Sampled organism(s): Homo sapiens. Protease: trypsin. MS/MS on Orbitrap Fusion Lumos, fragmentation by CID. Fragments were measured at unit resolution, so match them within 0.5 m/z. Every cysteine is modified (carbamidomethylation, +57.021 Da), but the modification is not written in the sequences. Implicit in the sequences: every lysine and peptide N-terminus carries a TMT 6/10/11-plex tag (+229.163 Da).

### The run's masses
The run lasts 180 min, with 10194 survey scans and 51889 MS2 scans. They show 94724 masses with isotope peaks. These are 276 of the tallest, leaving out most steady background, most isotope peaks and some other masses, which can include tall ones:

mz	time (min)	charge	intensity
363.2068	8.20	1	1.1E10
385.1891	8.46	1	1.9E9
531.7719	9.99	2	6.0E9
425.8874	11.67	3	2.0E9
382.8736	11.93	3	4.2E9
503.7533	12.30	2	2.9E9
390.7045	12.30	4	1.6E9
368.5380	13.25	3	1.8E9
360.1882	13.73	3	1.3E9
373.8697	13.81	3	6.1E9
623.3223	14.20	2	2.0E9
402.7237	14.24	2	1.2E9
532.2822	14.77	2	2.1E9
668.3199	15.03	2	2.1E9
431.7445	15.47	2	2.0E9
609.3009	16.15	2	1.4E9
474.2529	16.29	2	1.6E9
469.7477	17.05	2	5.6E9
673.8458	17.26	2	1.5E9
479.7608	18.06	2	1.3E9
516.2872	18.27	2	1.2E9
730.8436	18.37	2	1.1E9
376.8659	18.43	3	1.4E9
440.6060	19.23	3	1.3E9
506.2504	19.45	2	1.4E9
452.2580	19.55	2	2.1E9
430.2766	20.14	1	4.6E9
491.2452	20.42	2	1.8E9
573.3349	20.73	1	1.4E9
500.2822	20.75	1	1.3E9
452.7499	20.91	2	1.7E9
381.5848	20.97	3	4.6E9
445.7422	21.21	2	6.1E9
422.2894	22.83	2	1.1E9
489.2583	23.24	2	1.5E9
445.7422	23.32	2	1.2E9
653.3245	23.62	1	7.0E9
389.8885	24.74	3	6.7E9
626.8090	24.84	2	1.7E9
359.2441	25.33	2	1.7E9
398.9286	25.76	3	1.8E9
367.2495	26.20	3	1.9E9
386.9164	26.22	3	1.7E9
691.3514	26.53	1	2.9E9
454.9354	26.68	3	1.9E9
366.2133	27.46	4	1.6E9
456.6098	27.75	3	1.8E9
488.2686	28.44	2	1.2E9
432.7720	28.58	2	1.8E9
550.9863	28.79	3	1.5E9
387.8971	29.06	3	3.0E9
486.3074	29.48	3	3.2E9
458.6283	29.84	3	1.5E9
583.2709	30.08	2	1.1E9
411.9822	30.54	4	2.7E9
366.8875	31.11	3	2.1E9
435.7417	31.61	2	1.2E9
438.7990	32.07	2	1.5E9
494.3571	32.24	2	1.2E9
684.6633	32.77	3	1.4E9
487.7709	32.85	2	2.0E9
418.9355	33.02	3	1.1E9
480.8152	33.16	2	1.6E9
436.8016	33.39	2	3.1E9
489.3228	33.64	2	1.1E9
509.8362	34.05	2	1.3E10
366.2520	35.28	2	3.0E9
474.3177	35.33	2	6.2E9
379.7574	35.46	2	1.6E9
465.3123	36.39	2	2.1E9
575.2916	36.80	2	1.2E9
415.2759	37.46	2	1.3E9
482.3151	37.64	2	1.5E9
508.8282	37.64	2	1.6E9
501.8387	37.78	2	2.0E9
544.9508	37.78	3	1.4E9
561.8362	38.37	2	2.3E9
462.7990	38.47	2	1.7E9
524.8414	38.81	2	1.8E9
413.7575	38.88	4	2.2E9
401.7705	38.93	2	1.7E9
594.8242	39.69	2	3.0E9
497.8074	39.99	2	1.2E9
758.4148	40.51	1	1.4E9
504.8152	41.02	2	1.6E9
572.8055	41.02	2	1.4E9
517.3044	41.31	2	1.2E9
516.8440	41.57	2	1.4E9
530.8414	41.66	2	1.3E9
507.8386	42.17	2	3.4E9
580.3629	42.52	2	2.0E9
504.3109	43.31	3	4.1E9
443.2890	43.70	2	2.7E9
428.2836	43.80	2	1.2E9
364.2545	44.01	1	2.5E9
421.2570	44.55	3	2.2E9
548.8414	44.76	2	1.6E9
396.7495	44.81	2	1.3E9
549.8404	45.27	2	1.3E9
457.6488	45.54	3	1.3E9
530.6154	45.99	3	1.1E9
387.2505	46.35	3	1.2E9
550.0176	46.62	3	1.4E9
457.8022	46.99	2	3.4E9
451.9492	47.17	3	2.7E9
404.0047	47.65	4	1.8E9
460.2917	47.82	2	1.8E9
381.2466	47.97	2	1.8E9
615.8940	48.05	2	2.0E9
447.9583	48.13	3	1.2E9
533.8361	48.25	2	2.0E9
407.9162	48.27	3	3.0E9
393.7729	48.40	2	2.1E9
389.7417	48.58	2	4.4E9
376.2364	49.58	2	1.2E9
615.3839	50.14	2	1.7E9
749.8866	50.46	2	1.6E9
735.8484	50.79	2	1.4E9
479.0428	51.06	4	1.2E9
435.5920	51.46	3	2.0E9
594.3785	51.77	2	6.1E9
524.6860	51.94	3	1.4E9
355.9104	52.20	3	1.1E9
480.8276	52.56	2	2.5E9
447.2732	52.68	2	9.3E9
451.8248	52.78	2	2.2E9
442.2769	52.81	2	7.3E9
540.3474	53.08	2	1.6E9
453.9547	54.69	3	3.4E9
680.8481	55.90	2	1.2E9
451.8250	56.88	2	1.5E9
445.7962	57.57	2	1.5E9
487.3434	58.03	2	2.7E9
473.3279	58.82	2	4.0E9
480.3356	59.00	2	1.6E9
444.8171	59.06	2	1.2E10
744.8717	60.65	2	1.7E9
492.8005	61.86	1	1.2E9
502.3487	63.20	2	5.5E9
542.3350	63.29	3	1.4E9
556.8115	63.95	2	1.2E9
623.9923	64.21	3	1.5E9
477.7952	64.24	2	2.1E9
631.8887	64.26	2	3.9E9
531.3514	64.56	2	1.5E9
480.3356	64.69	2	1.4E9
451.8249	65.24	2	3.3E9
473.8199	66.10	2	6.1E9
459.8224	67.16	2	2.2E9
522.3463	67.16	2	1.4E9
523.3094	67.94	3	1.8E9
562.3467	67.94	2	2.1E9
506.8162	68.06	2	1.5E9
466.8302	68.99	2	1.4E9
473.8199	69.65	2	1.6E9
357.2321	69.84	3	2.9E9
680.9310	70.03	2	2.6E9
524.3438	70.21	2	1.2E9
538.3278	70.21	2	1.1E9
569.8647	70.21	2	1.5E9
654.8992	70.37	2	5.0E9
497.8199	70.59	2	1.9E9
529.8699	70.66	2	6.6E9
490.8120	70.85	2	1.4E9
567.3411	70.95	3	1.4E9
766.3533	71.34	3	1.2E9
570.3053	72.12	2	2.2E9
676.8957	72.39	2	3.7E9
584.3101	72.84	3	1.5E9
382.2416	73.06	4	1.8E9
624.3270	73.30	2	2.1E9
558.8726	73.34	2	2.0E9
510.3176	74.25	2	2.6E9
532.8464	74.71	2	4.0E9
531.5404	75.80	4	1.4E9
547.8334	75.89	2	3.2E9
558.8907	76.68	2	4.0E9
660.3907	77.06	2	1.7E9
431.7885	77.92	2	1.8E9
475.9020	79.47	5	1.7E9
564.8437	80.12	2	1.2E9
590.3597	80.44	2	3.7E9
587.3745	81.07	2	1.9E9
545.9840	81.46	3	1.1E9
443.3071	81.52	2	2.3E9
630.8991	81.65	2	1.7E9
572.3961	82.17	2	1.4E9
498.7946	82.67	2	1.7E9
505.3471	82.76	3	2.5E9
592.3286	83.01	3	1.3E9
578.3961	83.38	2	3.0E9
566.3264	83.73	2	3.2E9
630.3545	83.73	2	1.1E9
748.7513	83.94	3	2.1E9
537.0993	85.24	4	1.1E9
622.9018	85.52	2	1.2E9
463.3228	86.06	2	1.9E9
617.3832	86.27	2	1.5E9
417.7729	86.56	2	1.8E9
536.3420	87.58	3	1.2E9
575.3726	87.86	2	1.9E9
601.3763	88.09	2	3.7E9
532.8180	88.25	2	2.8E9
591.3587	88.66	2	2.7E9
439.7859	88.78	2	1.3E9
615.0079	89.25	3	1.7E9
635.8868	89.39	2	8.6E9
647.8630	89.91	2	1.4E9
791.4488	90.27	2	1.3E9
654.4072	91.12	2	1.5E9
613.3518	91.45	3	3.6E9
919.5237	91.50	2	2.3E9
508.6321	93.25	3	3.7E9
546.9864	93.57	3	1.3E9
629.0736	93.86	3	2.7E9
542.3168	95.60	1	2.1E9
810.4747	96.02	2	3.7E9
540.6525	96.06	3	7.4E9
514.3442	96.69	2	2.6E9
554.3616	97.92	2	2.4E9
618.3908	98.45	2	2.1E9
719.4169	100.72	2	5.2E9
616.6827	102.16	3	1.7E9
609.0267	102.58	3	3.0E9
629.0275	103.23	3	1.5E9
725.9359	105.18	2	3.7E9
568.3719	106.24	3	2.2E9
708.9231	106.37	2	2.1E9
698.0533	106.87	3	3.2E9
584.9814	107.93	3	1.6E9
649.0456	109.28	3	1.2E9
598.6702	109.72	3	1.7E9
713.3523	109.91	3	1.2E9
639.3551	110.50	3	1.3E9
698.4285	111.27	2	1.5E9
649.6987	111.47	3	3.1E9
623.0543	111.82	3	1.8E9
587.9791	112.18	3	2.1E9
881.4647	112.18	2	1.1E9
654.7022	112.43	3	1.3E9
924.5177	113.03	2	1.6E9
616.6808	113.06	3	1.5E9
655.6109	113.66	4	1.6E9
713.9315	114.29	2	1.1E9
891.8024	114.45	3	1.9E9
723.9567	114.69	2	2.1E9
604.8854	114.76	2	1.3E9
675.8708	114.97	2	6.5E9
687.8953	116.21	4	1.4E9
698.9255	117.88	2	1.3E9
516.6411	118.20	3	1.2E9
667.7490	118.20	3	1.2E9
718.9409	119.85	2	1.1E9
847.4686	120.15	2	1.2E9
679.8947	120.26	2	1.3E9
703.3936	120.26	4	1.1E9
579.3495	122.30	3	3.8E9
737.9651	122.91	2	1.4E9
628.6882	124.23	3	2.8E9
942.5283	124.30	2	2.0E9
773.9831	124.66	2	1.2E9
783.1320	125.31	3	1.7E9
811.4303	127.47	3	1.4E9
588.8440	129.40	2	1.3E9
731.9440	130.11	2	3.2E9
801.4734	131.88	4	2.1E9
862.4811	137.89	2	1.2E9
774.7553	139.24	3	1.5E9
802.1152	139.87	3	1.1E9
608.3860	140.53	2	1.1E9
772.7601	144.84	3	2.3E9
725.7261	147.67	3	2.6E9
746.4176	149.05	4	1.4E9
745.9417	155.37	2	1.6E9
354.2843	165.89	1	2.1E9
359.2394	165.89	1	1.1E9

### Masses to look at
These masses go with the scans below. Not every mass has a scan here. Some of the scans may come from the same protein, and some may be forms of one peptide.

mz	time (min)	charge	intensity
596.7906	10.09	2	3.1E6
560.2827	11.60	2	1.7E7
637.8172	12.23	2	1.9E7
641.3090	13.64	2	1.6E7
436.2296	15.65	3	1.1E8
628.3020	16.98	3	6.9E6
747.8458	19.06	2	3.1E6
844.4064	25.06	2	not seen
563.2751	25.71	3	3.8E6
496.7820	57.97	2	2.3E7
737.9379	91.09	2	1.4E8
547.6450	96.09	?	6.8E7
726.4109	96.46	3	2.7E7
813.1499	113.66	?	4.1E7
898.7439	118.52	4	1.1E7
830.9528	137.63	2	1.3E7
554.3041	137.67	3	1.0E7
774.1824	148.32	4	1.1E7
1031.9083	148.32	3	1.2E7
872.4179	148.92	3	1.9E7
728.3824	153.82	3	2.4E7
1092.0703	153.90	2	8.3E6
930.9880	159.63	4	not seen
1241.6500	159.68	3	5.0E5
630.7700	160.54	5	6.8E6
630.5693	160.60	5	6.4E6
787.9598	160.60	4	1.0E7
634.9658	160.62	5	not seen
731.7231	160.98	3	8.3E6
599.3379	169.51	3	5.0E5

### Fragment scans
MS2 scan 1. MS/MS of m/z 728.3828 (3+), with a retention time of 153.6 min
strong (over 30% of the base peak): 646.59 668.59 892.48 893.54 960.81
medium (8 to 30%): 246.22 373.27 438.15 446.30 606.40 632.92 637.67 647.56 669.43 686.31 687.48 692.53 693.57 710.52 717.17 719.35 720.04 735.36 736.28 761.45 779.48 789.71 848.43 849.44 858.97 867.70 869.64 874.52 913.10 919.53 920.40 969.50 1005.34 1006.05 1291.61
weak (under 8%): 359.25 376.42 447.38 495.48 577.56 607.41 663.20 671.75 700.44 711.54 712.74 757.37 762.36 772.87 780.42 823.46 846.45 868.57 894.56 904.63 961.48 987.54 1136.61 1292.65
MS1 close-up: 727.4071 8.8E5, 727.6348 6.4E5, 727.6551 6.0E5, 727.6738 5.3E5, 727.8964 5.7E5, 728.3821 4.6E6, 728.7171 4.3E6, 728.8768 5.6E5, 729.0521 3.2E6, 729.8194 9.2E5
Suggested sequence: SDFLSLPFQAIECSLAR
Confidence: confident
Source protein: Tudor and KH domain-containing protein (TDRKH, Q9Y2W6)
Ions assigned:
mz,ion
668.59,b10(2+)
646.59,y11(2+)
892.48,b6
893.54,b6 13C
960.81,b15-H2O(2+)
1005.34,b16(2+)
848.43,y7
606.40,y5
789.71,b12(2+)
735.36,y6
849.44,y7 13C
692.53,b4
919.53,y8
761.45,b5-H2O
869.64,b13(2+)
446.30,y4
632.92,b9(2+)
1291.61,y11
246.22,y2
874.52,b6-H2O
913.10,b14(2+)
779.48,b5
969.50,b15(2+)
736.28,y6 13C
867.70,y15-H2O(2+)
607.41,y5 13C
762.36,b5-H2O 13C
1292.65,y11 13C
1136.61,b8
359.25,y3

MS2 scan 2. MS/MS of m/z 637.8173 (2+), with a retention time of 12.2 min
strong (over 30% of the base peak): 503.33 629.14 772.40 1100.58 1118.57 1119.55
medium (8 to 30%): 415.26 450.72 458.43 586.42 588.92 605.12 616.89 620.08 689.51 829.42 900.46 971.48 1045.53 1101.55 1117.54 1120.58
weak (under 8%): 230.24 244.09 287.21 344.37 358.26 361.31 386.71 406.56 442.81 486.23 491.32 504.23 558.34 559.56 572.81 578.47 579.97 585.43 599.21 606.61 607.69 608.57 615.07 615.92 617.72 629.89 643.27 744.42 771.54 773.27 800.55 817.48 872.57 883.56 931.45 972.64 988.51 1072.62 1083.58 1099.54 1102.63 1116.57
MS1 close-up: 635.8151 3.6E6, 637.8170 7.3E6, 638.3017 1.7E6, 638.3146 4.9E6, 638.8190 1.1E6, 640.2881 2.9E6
Suggested sequence: GGNQGEGAAER
Confidence: confident
Source protein: Acyl-CoA 6-desaturase (FADS2, O95864)
Ions assigned:
mz,ion
629.14,precursor-H2O(2+)
772.40,b6
503.33,y5
1100.58,b10
900.46,b8
971.48,b9 or y10-NH3
586.42,b4
689.51,y7
829.42,b7
458.43,b3
1101.55,b10 13C
744.42,a6
988.51,y10
817.48,y8
1072.62,a10
558.34,a4
773.27,b6 13C
358.26,y3-NH3
504.23,y5 13C
643.27,b5
931.45,y9
883.56,b8-NH3
344.37,b2
1083.58,b10-NH3

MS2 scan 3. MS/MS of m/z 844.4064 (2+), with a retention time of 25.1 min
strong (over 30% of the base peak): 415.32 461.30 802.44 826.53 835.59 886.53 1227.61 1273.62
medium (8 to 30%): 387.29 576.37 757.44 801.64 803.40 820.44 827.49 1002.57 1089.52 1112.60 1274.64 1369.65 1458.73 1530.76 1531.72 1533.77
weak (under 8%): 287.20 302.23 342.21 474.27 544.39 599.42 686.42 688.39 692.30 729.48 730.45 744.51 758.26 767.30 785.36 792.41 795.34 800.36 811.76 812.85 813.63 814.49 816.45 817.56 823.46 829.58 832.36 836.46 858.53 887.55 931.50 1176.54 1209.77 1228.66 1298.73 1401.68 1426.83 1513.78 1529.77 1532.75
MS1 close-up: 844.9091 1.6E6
Suggested sequence: GQPSSAEPEDAAGSR
Confidence: confident
Source protein: Tumor necrosis factor alpha-induced protein 2 (TNFAIP2, Q03169)
Ions assigned:
mz,ion
1227.61,b10
1273.62,y13
461.30,y5
886.53,b7
802.44,y8
835.59,precursor-H2O(2+)
415.32,b2
1112.60,b9
387.29,a2
757.44,b6
576.37,y6
1002.57,y10
803.40,y8 13C
1089.52,y11
1369.65,b12
1274.64,y13 13C
1298.73,b11
858.53,a7
287.20,b1
1513.78,b14
599.42,b4
1228.66,b10 13C
686.42,b5
931.50,y9
1176.54,y12
729.48,a6
1426.83,b13
785.36,y8-NH3
887.55,b7 13C
688.39,y7-NH3
758.26,b6 13C
1401.68,y14
302.23,y3-NH3

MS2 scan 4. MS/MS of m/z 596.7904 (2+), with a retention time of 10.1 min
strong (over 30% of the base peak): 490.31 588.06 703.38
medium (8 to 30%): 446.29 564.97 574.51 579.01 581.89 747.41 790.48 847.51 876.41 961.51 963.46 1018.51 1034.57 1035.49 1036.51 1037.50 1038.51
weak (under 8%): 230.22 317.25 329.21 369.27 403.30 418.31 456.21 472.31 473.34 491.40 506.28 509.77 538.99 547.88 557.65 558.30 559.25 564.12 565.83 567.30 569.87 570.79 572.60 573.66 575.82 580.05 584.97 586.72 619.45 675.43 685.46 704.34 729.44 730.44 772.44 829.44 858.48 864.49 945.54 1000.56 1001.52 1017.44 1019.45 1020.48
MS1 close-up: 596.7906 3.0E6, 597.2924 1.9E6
Suggested sequence: SEQESGNGR
Confidence: confident
Source protein: Transformation/transcription domain-associated protein (TRRAP, Q9Y4A5)
Ions assigned:
mz,ion
588.06,precursor-H2O(2+)
703.38,b4
490.31,y5
446.29,b2
747.41,y7
574.51,b3
1018.51,b8
961.51,b7
790.48,b5
876.41,y8
847.51,b6
675.43,a4
317.25,b1
619.45,y6
418.31,a2
730.44,y7-NH3
403.30,y4
772.44,b5-H2O
473.34,y5-NH3
704.34,b4 13C
1019.45,b8 13C
472.31,y5-H2O
1000.56,b8-H2O
329.21,y3-NH3
729.44,y7-H2O
491.40,y5 13C
858.48,y8-H2O
829.44,b6-H2O
685.46,b4-H2O

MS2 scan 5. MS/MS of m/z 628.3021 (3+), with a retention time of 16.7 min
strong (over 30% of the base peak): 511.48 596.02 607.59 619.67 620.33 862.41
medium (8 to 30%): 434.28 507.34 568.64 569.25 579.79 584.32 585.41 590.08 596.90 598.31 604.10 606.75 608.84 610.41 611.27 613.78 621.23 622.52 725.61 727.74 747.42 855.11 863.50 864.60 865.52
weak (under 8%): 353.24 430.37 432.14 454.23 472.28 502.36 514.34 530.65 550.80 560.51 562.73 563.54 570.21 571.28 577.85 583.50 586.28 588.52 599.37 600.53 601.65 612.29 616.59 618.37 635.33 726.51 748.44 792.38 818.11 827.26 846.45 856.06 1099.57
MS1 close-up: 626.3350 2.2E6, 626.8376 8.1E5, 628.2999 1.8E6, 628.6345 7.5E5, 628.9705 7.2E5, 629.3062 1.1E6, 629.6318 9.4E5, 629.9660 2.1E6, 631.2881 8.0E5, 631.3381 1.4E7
Suggested sequence: AETSEDSASRGETTGR
Confidence: confident
Source protein: Zinc finger protein with KRAB and SCAN domains 1 (ZKSCAN1, P17029)
Ions assigned:
mz,ion
511.48,y10(2+)
620.33,y6
862.41,b6
622.52,precursor-H2O(3+)
725.61,b12(2+)
569.25,y11(2+)
855.11,b15(2+)
747.42,b5
621.23,y6 13C
727.74,y14(2+)
434.28,y4
618.37,b4
748.44,b5 13C
430.37,b2

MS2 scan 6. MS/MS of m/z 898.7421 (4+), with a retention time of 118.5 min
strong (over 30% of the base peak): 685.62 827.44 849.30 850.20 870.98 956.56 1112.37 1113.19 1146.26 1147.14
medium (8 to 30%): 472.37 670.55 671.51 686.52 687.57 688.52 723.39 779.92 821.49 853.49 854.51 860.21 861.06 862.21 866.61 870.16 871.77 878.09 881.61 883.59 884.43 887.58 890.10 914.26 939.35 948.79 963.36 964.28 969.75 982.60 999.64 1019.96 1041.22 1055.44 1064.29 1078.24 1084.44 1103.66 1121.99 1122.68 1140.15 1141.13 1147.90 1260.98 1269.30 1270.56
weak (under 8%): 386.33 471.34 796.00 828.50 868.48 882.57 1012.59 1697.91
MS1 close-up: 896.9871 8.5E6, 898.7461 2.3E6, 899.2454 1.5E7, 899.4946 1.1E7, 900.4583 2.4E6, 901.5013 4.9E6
Suggested sequence: LETNPDIKPSNVEPMEKEFGLCK
Confidence: confident
Source protein: Guanine nucleotide-binding protein-like 3 (GNL3, Q9BVP2)
Ions assigned:
mz,ion
1112.37,y15(2+)
849.30,y10(2+)
685.62,b8(2+)
870.98,b17(3+)
861.06,y16(3+)
884.43,b12(2+)
1019.96,y13(2+) or b21(3+)
1041.22,y21(3+)
948.79,b13(2+)
853.49,y5
963.36,y12(2+) or y19-H2O(3+)
472.37,b2
670.55,y7(2+) or b4-NH3
982.60,y6
854.51,y5 13C
1012.59,b7

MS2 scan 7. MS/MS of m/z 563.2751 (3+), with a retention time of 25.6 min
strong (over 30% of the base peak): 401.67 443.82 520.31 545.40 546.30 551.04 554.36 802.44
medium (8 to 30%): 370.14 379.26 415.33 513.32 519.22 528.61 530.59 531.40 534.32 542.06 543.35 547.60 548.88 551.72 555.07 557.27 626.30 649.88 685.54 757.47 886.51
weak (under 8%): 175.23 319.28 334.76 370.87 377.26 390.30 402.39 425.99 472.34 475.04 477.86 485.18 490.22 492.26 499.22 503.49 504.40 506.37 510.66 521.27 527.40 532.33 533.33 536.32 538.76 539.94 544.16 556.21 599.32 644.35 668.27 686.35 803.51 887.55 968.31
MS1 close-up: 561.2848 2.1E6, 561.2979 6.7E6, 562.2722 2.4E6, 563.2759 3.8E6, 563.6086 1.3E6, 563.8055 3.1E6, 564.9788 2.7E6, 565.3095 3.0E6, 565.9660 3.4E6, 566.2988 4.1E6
The same neutral mass as scan 3, in a different charge state. Recurring here: that scan's b2, b4, b7 and y8.
Suggested sequence: GQPSSAEPEDAAGSR
Confidence: confident
Source protein: Tumor necrosis factor alpha-induced protein 2 (TNFAIP2, Q03169)
Ions assigned:
mz,ion
545.40,y11(2+)
802.44,y8
443.82,b7(2+)
401.67,y8(2+)
886.51,b7
685.54,b12(2+)
379.26,b6(2+)
649.88,b11(2+)
757.47,b6 or b14(2+)
415.33,b2
319.28,y3
492.26,b8(2+)
803.51,y8 13C
175.23,y1
668.27,b5-H2O
390.30,y4
887.55,b7 13C
599.32,b4

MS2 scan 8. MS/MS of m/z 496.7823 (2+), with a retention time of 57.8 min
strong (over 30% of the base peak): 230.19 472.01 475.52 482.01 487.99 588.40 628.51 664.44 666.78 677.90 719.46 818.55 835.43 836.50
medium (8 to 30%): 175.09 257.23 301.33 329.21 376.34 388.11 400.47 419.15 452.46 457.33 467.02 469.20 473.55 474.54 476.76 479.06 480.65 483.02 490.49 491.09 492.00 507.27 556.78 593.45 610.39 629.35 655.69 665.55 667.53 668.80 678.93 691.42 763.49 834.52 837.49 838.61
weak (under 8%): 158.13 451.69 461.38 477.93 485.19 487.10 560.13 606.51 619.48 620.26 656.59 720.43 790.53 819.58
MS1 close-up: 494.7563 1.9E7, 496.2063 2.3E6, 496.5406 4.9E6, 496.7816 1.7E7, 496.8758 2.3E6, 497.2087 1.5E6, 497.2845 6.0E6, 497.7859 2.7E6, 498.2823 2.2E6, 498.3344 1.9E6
Suggested sequence: VAGMMVR
Confidence: confident
Source protein: Endoribonuclease Dicer (DICER1, Q9UPY3)
Ions assigned:
mz,ion
719.46,b5
487.99,precursor-H2O(2+)
818.55,b6
664.44,y6
588.40,b4
175.09,y1
329.21,b1
593.45,y5
301.33,a1
400.47,b2
665.55,y6 13C
691.42,a5
457.33,b3
257.23,y2-NH3
158.13,y1-NH3
790.53,a6
720.43,b5 13C
819.58,b6 13C

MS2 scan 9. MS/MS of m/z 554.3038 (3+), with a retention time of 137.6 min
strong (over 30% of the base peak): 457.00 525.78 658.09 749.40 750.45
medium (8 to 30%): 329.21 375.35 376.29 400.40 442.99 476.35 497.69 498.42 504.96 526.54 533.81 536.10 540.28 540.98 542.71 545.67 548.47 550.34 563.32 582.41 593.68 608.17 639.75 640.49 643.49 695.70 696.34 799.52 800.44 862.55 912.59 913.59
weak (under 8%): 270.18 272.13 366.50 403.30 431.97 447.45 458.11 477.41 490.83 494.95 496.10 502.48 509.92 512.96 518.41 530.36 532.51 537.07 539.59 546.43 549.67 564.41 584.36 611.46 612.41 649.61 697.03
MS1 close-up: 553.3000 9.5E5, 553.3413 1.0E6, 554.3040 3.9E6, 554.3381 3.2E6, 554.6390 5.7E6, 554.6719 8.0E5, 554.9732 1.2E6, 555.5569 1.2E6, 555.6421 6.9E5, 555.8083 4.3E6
Suggested sequence: NIVDQIWSFGPR
Confidence: confident
Source protein: Elongation factor-like GTPase 1 (EFL1, Q7Z2Z2)
Ions assigned:
mz,ion
457.00,b6(2+)
749.40,y6
658.09,b9-H2O(2+)
799.52,b5
476.35,y4
563.32,y5
912.59,b6
375.35,y6(2+)
329.21,y3
800.44,b5 13C
913.59,b6 13C
695.70,b10(2+)
540.98,b7-H2O(2+)
862.55,y7
548.47,precursor-H2O(3+)
564.41,y5 13C
477.41,y4 13C
431.97,y7(2+)
584.36,b8-H2O(2+)
272.13,y2

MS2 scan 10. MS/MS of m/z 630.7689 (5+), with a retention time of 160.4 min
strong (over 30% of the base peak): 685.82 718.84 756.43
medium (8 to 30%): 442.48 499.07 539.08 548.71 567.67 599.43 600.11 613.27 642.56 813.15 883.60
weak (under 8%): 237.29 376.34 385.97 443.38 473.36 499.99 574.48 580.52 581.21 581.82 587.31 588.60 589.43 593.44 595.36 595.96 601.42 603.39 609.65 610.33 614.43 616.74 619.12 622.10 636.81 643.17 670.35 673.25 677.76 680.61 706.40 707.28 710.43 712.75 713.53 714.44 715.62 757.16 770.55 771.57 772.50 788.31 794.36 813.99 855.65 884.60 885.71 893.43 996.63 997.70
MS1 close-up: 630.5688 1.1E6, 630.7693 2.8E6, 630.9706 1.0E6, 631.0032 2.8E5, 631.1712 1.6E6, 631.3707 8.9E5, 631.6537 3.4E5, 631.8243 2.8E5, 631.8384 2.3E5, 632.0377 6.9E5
Suggested sequence: LGSLIGLIVEEGEDWKHVEIPK selected as M+1
Confidence: confident
Source protein: Pyruvate dehydrogenase protein X component, mitochondrial (PDHX, O00330)
Ions assigned:
mz,ion
718.84,y14(3+)
685.82,y13(3+)
756.43,y15(3+)
499.07,b8(2+)
813.15,y17(3+)
548.71,b9(2+)
599.43,y11(3+)
442.48,b7(2+)
883.60,b7
642.56,y12(3+)
884.60,b7 13C
473.36,y2
713.53,b5
996.63,b8
997.70,b8 13C
376.34,y1
714.44,b5 13C

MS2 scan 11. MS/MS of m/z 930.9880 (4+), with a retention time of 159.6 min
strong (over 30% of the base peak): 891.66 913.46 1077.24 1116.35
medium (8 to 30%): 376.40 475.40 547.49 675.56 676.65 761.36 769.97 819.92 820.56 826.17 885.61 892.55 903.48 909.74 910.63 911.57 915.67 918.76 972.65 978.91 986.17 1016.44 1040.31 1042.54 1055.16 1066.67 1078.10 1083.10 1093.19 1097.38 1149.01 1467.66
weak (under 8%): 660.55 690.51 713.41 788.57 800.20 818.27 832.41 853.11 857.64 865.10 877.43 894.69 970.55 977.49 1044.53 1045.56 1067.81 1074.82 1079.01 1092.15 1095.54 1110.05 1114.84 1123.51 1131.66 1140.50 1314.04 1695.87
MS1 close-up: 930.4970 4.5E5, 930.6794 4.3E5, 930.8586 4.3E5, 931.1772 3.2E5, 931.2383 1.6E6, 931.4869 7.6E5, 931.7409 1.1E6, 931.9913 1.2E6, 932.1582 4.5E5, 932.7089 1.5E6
Suggested sequence: EGIHVLDWPFDDGAPPSNQIVDDWLSLVK
Confidence: tentative
Source protein: Protein tyrosine phosphatase type IVA 1 (PTP4A1, Q93096), if the peptide is right
Ions assigned:
mz,ion
891.66,b14(2+)
913.46,y14-H2O(2+) or y14-NH3(2+)
475.40,y2
675.56,y4
769.97,b11(2+)
376.40,y1
1467.66,b24(2+)
676.65,y4 13C
788.57,y5
970.55,y15(2+)
1092.15,y18(2+)

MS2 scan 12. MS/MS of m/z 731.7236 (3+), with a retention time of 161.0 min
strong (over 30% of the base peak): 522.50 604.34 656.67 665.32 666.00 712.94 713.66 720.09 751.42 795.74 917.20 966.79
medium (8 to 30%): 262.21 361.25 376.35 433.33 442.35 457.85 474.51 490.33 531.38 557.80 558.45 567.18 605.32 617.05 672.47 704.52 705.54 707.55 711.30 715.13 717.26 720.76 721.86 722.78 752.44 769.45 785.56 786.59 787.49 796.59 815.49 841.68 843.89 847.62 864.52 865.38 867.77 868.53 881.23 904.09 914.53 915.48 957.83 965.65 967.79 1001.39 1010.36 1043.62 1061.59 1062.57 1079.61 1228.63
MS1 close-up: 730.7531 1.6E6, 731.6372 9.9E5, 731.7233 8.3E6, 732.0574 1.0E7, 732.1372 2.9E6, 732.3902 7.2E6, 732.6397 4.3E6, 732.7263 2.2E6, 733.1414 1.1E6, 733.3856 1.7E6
Suggested sequence: LTEVLEEANTLFNEVSR
Confidence: confident
Source protein: Non-structural maintenance of chromosomes element 4 homolog A (NSMCE4A, Q9NXX6)
Ions assigned:
mz,ion
712.94,b11-H2O(2+)
751.42,y6
665.32,b10(2+)
917.20,b14(2+)
795.74,b12(2+)
966.79,b15(2+)
656.67,b10-H2O(2+)
604.34,y5
522.50,b7(2+)
864.52,y7
752.44,y6 13C
557.80,b8(2+)
785.56,b5
1010.36,b16(2+)
672.47,b4
490.33,y4
914.53,b6
1079.61,y9
605.32,y5 13C
865.38,y7 13C
1228.63,b9
262.21,y2
915.48,b6 13C
965.65,y8
376.35,y6(2+)
361.25,y3
1043.62,b7

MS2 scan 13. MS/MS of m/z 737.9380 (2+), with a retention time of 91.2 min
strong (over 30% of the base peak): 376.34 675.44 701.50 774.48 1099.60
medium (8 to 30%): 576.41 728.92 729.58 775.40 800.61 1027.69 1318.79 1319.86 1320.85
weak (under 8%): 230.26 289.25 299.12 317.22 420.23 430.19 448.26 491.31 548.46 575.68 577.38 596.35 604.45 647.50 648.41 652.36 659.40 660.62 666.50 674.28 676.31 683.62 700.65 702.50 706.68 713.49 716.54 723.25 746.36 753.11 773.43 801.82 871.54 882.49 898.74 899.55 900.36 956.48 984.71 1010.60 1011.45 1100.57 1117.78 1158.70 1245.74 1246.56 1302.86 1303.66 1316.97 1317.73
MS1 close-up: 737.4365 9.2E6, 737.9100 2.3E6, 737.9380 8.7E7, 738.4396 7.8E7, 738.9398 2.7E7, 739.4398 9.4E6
Suggested sequence: SMQVVPLDK
Confidence: confident
Source protein: Guanine nucleotide-binding protein-like 3 (GNL3, Q9BVP2)
Ions assigned:
mz,ion
701.50,y4
774.48,b5
1099.60,b8
675.44,b4
376.34,y1
800.61,y5
576.41,b3
728.92,precursor-H2O(2+)
775.40,b5 13C
1027.69,y7
448.26,b2
702.50,y4 13C
899.55,y6
491.31,y2
647.50,a4
1100.57,b8 13C
1158.70,y8
317.22,b1
676.31,b4 13C
984.71,b7
1010.60,y7-NH3
900.36,y6 13C
577.38,b3 13C
871.54,b6
604.45,y3
1011.45,y7-NH3 13C

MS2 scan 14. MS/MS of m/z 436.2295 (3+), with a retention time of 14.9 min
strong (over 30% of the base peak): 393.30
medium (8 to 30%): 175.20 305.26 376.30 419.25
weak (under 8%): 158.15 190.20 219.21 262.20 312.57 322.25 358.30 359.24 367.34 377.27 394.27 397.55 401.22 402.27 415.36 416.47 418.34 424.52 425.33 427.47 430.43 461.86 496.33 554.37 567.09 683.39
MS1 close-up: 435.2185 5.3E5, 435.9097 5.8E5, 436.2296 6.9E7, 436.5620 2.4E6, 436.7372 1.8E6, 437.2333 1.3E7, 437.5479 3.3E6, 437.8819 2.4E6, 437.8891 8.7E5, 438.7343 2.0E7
Suggested sequence: HEQEELHR
Confidence: fairly confident
Source protein: Endoribonuclease Dicer (DICER1, Q9UPY3)
Ions assigned:
mz,ion
175.20,y1
430.43,precursor-H2O(3+)
158.15,y1-NH3
367.34,b1
683.39,y5
554.37,y4

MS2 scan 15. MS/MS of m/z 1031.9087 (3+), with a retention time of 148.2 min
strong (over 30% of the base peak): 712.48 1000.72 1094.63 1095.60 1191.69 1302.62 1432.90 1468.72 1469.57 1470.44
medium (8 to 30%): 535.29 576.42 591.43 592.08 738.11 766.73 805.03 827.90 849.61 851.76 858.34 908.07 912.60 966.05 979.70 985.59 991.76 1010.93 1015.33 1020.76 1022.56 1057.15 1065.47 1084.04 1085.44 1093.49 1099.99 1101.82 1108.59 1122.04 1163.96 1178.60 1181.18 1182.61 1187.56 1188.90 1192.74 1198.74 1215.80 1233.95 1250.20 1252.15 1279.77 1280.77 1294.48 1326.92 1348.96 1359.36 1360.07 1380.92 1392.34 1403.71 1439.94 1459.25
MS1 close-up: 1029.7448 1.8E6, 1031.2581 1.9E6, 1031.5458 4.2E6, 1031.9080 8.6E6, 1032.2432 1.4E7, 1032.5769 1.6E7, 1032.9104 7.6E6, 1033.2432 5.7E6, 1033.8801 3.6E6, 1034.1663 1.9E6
Suggested sequence: FLTFLQDGEVQFLQEKPAQQLR
Confidence: confident
Source protein: Transformation/transcription domain-associated protein (TRRAP, Q9Y4A5)
Ions assigned:
mz,ion
1000.72,y15(2+)
712.48,y6
1191.69,b16(2+)
1094.63,b7
1302.62,y20(2+)
1095.60,b7 13C
1280.77,b9
1252.15,y19(2+)
1326.92,y9
1359.36,y21(2+)
979.70,b6
858.34,y12(2+)
1178.60,y18(2+)
1439.94,y10
851.76,b5
1198.74,y8
1403.71,b20(2+)
591.43,b3
1122.04,y17(2+)

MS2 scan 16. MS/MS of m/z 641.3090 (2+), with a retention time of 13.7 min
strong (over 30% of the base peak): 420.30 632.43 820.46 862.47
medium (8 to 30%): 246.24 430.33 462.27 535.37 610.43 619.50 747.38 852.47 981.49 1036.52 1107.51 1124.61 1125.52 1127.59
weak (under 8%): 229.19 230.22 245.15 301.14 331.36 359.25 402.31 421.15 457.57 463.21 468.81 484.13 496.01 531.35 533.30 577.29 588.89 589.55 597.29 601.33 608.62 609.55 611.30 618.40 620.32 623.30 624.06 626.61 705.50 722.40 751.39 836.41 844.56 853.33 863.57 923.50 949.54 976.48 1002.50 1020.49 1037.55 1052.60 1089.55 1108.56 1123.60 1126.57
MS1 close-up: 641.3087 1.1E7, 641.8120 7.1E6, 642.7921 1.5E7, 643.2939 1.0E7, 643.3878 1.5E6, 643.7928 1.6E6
Relative to scan 5, the neutral mass is about 601.28 Da lighter. The peaks in common include that scan's b2, b4, b5 and b6.
Suggested sequence: AETSEDSASR
Confidence: confident
Source protein: Zinc finger protein with KRAB and SCAN domains 1 (ZKSCAN1, P17029)
Ions assigned:
mz,ion
862.47,b6
420.30,y4
632.43,precursor-H2O(2+)
852.47,y8
535.37,y5
747.38,b5
430.33,b2
1107.51,b9
981.49,y9
1020.49,b8
618.40,b4
301.14,b1
949.54,b7
245.15,y2-NH3
1002.50,b8-H2O
863.57,b6 13C
601.33,b4-NH3
751.39,y7
531.35,b3
1089.55,b9-H2O
853.33,y8 13C
844.56,b6-H2O
1108.56,b9 13C
421.15,y4 13C

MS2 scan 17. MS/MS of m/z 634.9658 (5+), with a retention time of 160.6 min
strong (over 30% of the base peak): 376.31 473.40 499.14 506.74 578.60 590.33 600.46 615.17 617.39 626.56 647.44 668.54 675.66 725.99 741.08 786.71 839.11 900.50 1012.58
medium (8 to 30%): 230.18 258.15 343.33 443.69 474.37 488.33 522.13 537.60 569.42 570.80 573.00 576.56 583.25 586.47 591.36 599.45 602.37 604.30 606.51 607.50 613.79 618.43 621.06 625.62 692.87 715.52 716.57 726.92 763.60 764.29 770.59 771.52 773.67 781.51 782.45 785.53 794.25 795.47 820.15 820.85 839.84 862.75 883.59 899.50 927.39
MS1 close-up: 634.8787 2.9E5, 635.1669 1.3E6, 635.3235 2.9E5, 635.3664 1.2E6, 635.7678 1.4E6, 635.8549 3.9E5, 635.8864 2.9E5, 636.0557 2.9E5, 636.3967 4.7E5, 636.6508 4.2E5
Suggested sequence: LGSLIGLIVEEGEDWKHVEIPK and a sodium ion in place of a proton (+21.982 Da), position not fixed by the fragments
Confidence: fairly confident
Close rivals: PLGERPKDEDERTVYVELLPK - doubtful
Source protein: Pyruvate dehydrogenase protein X component, mitochondrial (PDHX, O00330)
Ions assigned, taking the likeliest candidate:
mz,ion
473.40,y2
725.99,y14(3+)
786.71,b17(3+)
668.54,b11-H2O(2+)
839.11,b14(2+)
600.46,b4
900.50,b20(3+) or y11-H2O(2+)
376.31,y1
715.52,y4
569.42,y3-NH3
770.59,b6 or b13(2+)
586.47,y3
474.37,y2 13C
883.59,b7
343.33,b1
716.57,y4 13C

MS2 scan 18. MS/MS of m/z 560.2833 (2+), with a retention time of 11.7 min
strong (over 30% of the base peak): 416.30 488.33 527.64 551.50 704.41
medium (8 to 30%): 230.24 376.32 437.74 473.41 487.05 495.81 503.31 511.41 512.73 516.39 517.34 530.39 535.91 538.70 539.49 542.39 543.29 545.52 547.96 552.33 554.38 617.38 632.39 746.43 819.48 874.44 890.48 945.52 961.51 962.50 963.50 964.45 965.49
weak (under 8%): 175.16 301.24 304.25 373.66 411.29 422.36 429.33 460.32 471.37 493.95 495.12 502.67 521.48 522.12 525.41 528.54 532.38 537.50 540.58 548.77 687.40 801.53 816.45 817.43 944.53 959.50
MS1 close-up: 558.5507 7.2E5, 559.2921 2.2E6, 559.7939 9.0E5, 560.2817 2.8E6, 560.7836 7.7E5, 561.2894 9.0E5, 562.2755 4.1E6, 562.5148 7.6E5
Suggested sequence: ADSENQAR
Confidence: confident
Source protein: Elongation factor-like GTPase 1 (EFL1, Q7Z2Z2)
Ions assigned:
mz,ion
551.50,precursor-H2O(2+)
704.41,y6
416.30,b2
488.33,y4
632.39,b4
945.52,b7
874.44,b6
819.48,y7
746.43,b5
617.38,y5
503.31,b3
175.16,y1
301.24,b1
687.40,y6-NH3
471.37,y4-NH3
801.53,y7-H2O

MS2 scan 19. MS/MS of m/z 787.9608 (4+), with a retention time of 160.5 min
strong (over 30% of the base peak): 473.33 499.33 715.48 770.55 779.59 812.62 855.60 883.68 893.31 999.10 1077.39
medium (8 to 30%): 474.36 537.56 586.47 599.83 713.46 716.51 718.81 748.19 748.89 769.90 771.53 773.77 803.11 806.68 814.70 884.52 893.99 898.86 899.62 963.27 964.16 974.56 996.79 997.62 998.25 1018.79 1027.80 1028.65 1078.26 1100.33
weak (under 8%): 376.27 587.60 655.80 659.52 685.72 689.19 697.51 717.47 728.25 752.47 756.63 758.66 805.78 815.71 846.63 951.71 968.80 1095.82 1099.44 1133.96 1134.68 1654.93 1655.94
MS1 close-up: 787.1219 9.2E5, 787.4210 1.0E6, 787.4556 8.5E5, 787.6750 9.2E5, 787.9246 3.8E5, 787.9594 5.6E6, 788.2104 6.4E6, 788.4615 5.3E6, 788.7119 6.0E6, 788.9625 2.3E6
Compared with scan 17, this peptide measures about 21.98 Da lighter. The peaks in common include that scan's b7, y1, y2, y3 and y4. Shifted by that mass, divided by the ion's charge: that scan's b17(3+) to 779.59, y14(3+) to 718.81.
Suggested sequence: LGSLIGLIVEEGEDWKHVEIPK
Confidence: confident
Source protein: Pyruvate dehydrogenase protein X component, mitochondrial (PDHX, O00330)
Ions assigned:
mz,ion
855.60,a7 or b19(3+)
893.31,b20(3+)
473.33,y2
779.59,b17(3+)
770.55,b6 or b13(2+)
883.68,b7
715.48,y4
1077.39,y14(2+)
898.86,y11(2+)
884.52,b7 13C
1027.80,y13(2+)
718.81,y14(3+)
474.36,y2 13C
716.51,y4 13C
963.27,y12(2+)
996.79,b8
713.46,b5
814.70,y5
997.62,b8 13C
1018.79,y13-H2O(2+)
748.19,y8(2+)
586.47,y3
376.27,y1
1095.82,b9
1133.96,y15(2+)
968.80,a8
685.72,y13(3+)
951.71,y6
752.47,b6-H2O
815.71,y5 13C
1655.94,b14 13C
1654.93,b14

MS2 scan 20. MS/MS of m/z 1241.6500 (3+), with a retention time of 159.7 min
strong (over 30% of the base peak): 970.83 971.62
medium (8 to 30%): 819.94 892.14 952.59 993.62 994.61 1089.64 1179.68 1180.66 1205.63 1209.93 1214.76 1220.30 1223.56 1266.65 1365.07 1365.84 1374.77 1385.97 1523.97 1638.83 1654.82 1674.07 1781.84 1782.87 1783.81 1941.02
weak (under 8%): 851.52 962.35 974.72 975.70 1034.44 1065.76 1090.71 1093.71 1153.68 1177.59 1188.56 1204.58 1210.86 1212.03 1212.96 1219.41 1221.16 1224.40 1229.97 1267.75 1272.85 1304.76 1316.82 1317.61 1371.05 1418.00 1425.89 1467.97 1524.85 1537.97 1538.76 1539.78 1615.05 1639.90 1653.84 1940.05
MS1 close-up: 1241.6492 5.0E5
Suggested sequence: EGIHVLDWPFDDGAPPSNQIVDDWLSLVK selected as M+2
Confidence: tentative
Close rivals: EGIHVLDWPFDDGAPPSN(+0.98)QIVDDWLSLVK selected as M+1 - doubtful; EGIHVLDWPFDDGAPPSNQ(+0.98)IVDDWLSLVK selected as M+1 - doubtful
Source protein: Protein tyrosine phosphatase type IVA 1 (PTP4A1, Q93096)
Ions assigned, taking the likeliest candidate:
mz,ion
970.83,y15(2+)
1782.87,b14 13C
1781.84,b14
993.62,b7
1179.68,b8
1209.93,b20(2+)
1365.07,y22(2+) or b23-H2O(2+)
1180.66,b8 13C
1223.56,y20(2+)
1941.02,y15 13C
1523.97,b25(2+)
1089.64,y7
994.61,b7 13C
1940.05,y15
1204.58,y8
974.72,y6
1653.84,b12
1090.71,y7 13C
1316.82,b22(2+)

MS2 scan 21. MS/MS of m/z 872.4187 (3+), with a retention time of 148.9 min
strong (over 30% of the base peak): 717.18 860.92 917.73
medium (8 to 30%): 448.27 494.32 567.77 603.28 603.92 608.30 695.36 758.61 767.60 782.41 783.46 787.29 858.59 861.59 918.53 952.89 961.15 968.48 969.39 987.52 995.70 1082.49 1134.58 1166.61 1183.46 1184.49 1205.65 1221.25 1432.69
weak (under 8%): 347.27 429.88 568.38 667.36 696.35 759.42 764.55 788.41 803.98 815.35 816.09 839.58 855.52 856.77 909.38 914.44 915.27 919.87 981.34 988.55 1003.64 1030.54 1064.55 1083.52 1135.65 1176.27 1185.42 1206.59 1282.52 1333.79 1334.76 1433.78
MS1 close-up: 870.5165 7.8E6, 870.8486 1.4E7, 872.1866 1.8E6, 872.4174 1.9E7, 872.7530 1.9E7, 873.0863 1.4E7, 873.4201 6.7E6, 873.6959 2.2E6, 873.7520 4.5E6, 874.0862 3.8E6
Suggested sequence: SEDLIAEFAQVTNWSSCCLR
Confidence: confident
Source protein: Aladin (AAAS, Q9NRG9)
Ions assigned:
mz,ion
917.73,b14(2+)
717.18,b11(2+)
1183.46,y9
782.41,y6
695.36,y5
961.15,b15(2+)
987.52,b7
968.48,y7
608.30,y4
767.60,b12(2+)
1082.49,y8
1184.49,y9 13C
783.46,y6 13C
995.70,b16-H2O(2+)
494.32,b7(2+)
1221.25,b19(2+)
448.27,y3
969.39,y7 13C
1432.69,b11
858.59,b6
758.61,b12-H2O(2+)
1205.65,b9
1134.58,b8
1083.52,y8 13C
1433.78,b11 13C
988.55,b7 13C
696.35,y5 13C
667.36,b10(2+)
1135.65,b8 13C
1206.59,b9 13C
1282.52,y10
1064.55,y8-H2O
1333.79,b10
1334.76,b10 13C

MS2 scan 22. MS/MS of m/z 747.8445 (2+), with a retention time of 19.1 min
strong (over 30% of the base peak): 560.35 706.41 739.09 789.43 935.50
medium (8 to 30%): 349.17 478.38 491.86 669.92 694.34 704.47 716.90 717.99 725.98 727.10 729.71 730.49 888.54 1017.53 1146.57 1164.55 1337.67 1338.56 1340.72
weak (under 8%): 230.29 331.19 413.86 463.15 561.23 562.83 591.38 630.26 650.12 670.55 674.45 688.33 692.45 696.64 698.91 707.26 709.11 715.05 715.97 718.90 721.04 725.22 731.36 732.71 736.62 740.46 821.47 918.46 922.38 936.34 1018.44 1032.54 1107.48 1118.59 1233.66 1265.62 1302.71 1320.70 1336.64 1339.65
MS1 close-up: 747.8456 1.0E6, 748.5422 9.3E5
Suggested sequence: TGGDNDVEESSR
Confidence: confident
Source protein: Transcription factor TFIIIB component B'' homolog (BDP1, A6H8Y1)
Ions assigned:
mz,ion
739.09,precursor-H2O(2+)
789.43,b6
706.41,y6
935.50,y8
560.35,b4
1146.57,b9
1017.53,b8
478.38,y4
1164.55,y11
888.54,b7
349.17,y3
1302.71,b11-H2O
918.46,y8-NH3
1233.66,b10
1320.70,b11
936.34,y8 13C
707.26,y6 13C
674.45,b5
1118.59,a9
688.33,y6-H2O
1032.54,y9-H2O
1107.48,y10
1018.44,b8 13C
561.23,b4 13C
821.47,y7

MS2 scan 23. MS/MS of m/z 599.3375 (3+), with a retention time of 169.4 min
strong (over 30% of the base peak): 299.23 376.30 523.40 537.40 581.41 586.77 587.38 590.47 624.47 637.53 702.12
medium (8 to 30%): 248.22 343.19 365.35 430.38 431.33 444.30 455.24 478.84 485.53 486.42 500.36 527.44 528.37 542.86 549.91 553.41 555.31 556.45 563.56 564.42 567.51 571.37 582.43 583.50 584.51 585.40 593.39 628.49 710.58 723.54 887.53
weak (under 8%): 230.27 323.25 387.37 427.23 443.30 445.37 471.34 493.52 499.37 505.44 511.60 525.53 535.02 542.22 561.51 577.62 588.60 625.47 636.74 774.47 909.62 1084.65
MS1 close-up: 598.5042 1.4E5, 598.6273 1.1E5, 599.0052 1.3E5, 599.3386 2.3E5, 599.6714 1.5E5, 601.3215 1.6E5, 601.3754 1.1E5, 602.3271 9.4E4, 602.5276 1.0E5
Suggested sequence: DDGSAVIWVTFK
Confidence: fairly confident
Close rivals: M(+15.99)FLHLWVM(+15.99)TK - doubtful
Source protein: Coactosin-like protein (COTL1, Q14019)
Ions assigned, taking the likeliest candidate:
mz,ion
586.77,b9(2+)
702.12,b11-H2O(2+)
637.53,b10(2+)
624.47,y3
376.30,y1
523.40,y2
537.40,b8(2+)
887.53,b7
528.37,b8-H2O(2+)
593.39,precursor-H2O(3+)
628.49,b10-H2O(2+)
723.54,y4
455.24,y5(2+)
444.30,b7(2+)
774.47,b6
505.44,y2-H2O
499.37,b3-H2O
909.62,y5
625.47,y3 13C
561.51,y7(2+)

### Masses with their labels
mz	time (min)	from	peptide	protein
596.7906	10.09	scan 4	SEQESGNGR	TRRAP
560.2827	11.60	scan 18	ADSENQAR	EFL1
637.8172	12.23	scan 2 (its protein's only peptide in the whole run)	GGNQGEGAAER	FADS2 (rests on one peptide)
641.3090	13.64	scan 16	AETSEDSASR	ZKSCAN1
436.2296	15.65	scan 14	HEQEELHR	DICER1
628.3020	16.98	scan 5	AETSEDSASRGETTGR	ZKSCAN1
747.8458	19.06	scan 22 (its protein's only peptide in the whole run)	TGGDNDVEESSR	BDP1 (rests on one peptide)
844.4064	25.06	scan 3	GQPSSAEPEDAAGSR	TNFAIP2
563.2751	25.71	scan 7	GQPSSAEPEDAAGSR	TNFAIP2
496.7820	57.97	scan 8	VAGMMVR	DICER1
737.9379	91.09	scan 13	SMQVVPLDK	GNL3
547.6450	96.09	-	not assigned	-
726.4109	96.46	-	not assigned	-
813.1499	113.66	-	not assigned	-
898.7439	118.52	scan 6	LETNPDIKPSNVEPMEKEFGLCK	GNL3
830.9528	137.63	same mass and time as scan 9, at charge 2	NIVDQIWSFGPR	EFL1
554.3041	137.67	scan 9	NIVDQIWSFGPR	EFL1
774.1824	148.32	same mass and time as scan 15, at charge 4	FLTFLQDGEVQFLQEKPAQQLR	TRRAP
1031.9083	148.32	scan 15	FLTFLQDGEVQFLQEKPAQQLR	TRRAP
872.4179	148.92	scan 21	SEDLIAEFAQVTNWSSCCLR	AAAS
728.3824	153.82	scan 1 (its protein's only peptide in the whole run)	SDFLSLPFQAIECSLAR	TDRKH (rests on one peptide)
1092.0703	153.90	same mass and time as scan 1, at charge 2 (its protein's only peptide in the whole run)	SDFLSLPFQAIECSLAR	TDRKH (rests on one peptide)
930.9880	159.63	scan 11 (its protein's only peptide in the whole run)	EGIHVLDWPFDDGAPPSNQIVDDWLSLVK (uncertain)	PTP4A1, if the peptide is right (rests on one peptide)
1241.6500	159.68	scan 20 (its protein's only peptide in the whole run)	EGIHVLDWPFDDGAPPSNQIVDDWLSLVK selected as M+2 (uncertain)	PTP4A1 (rests on one peptide)
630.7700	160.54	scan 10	LGSLIGLIVEEGEDWKHVEIPK selected as M+1	PDHX
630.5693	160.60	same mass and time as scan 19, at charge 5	LGSLIGLIVEEGEDWKHVEIPK	PDHX
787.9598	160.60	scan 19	LGSLIGLIVEEGEDWKHVEIPK	PDHX
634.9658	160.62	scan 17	LGSLIGLIVEEGEDWKHVEIPK + a sodium ion in place of a proton (+21.982 Da) (site open)	PDHX
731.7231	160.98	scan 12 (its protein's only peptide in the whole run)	LTEVLEEANTLFNEVSR	NSMCE4A (rests on one peptide)
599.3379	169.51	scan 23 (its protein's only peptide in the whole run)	DDGSAVIWVTFK	COTL1 (rests on one peptide)

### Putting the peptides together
- Scans 4 and 15: 2 peptides of Transformation/transcription domain-associated protein (TRRAP, Q9Y4A5). These scans cover residues 69-90 and 434-442 of its 3859 residues.
- Scans 5 and 16: 2 peptides of Zinc finger protein with KRAB and SCAN domains 1 (ZKSCAN1, P17029). These scans cover residues 281-296 of its 563 residues.
- Scans 6 and 13: 2 peptides of Guanine nucleotide-binding protein-like 3 (GNL3, Q9BVP2). These scans cover residues 92-114 and 291-299 of its 549 residues.
- Scans 8 and 14: 2 peptides of Endoribonuclease Dicer (DICER1, Q9UPY3). These scans cover residues 321-327 and 335-342 of its 1922 residues.
- Scans 9 and 18: 2 peptides of Elongation factor-like GTPase 1 (EFL1, Q7Z2Z2). These scans cover residues 818-829 and 1081-1088 of its 1120 residues.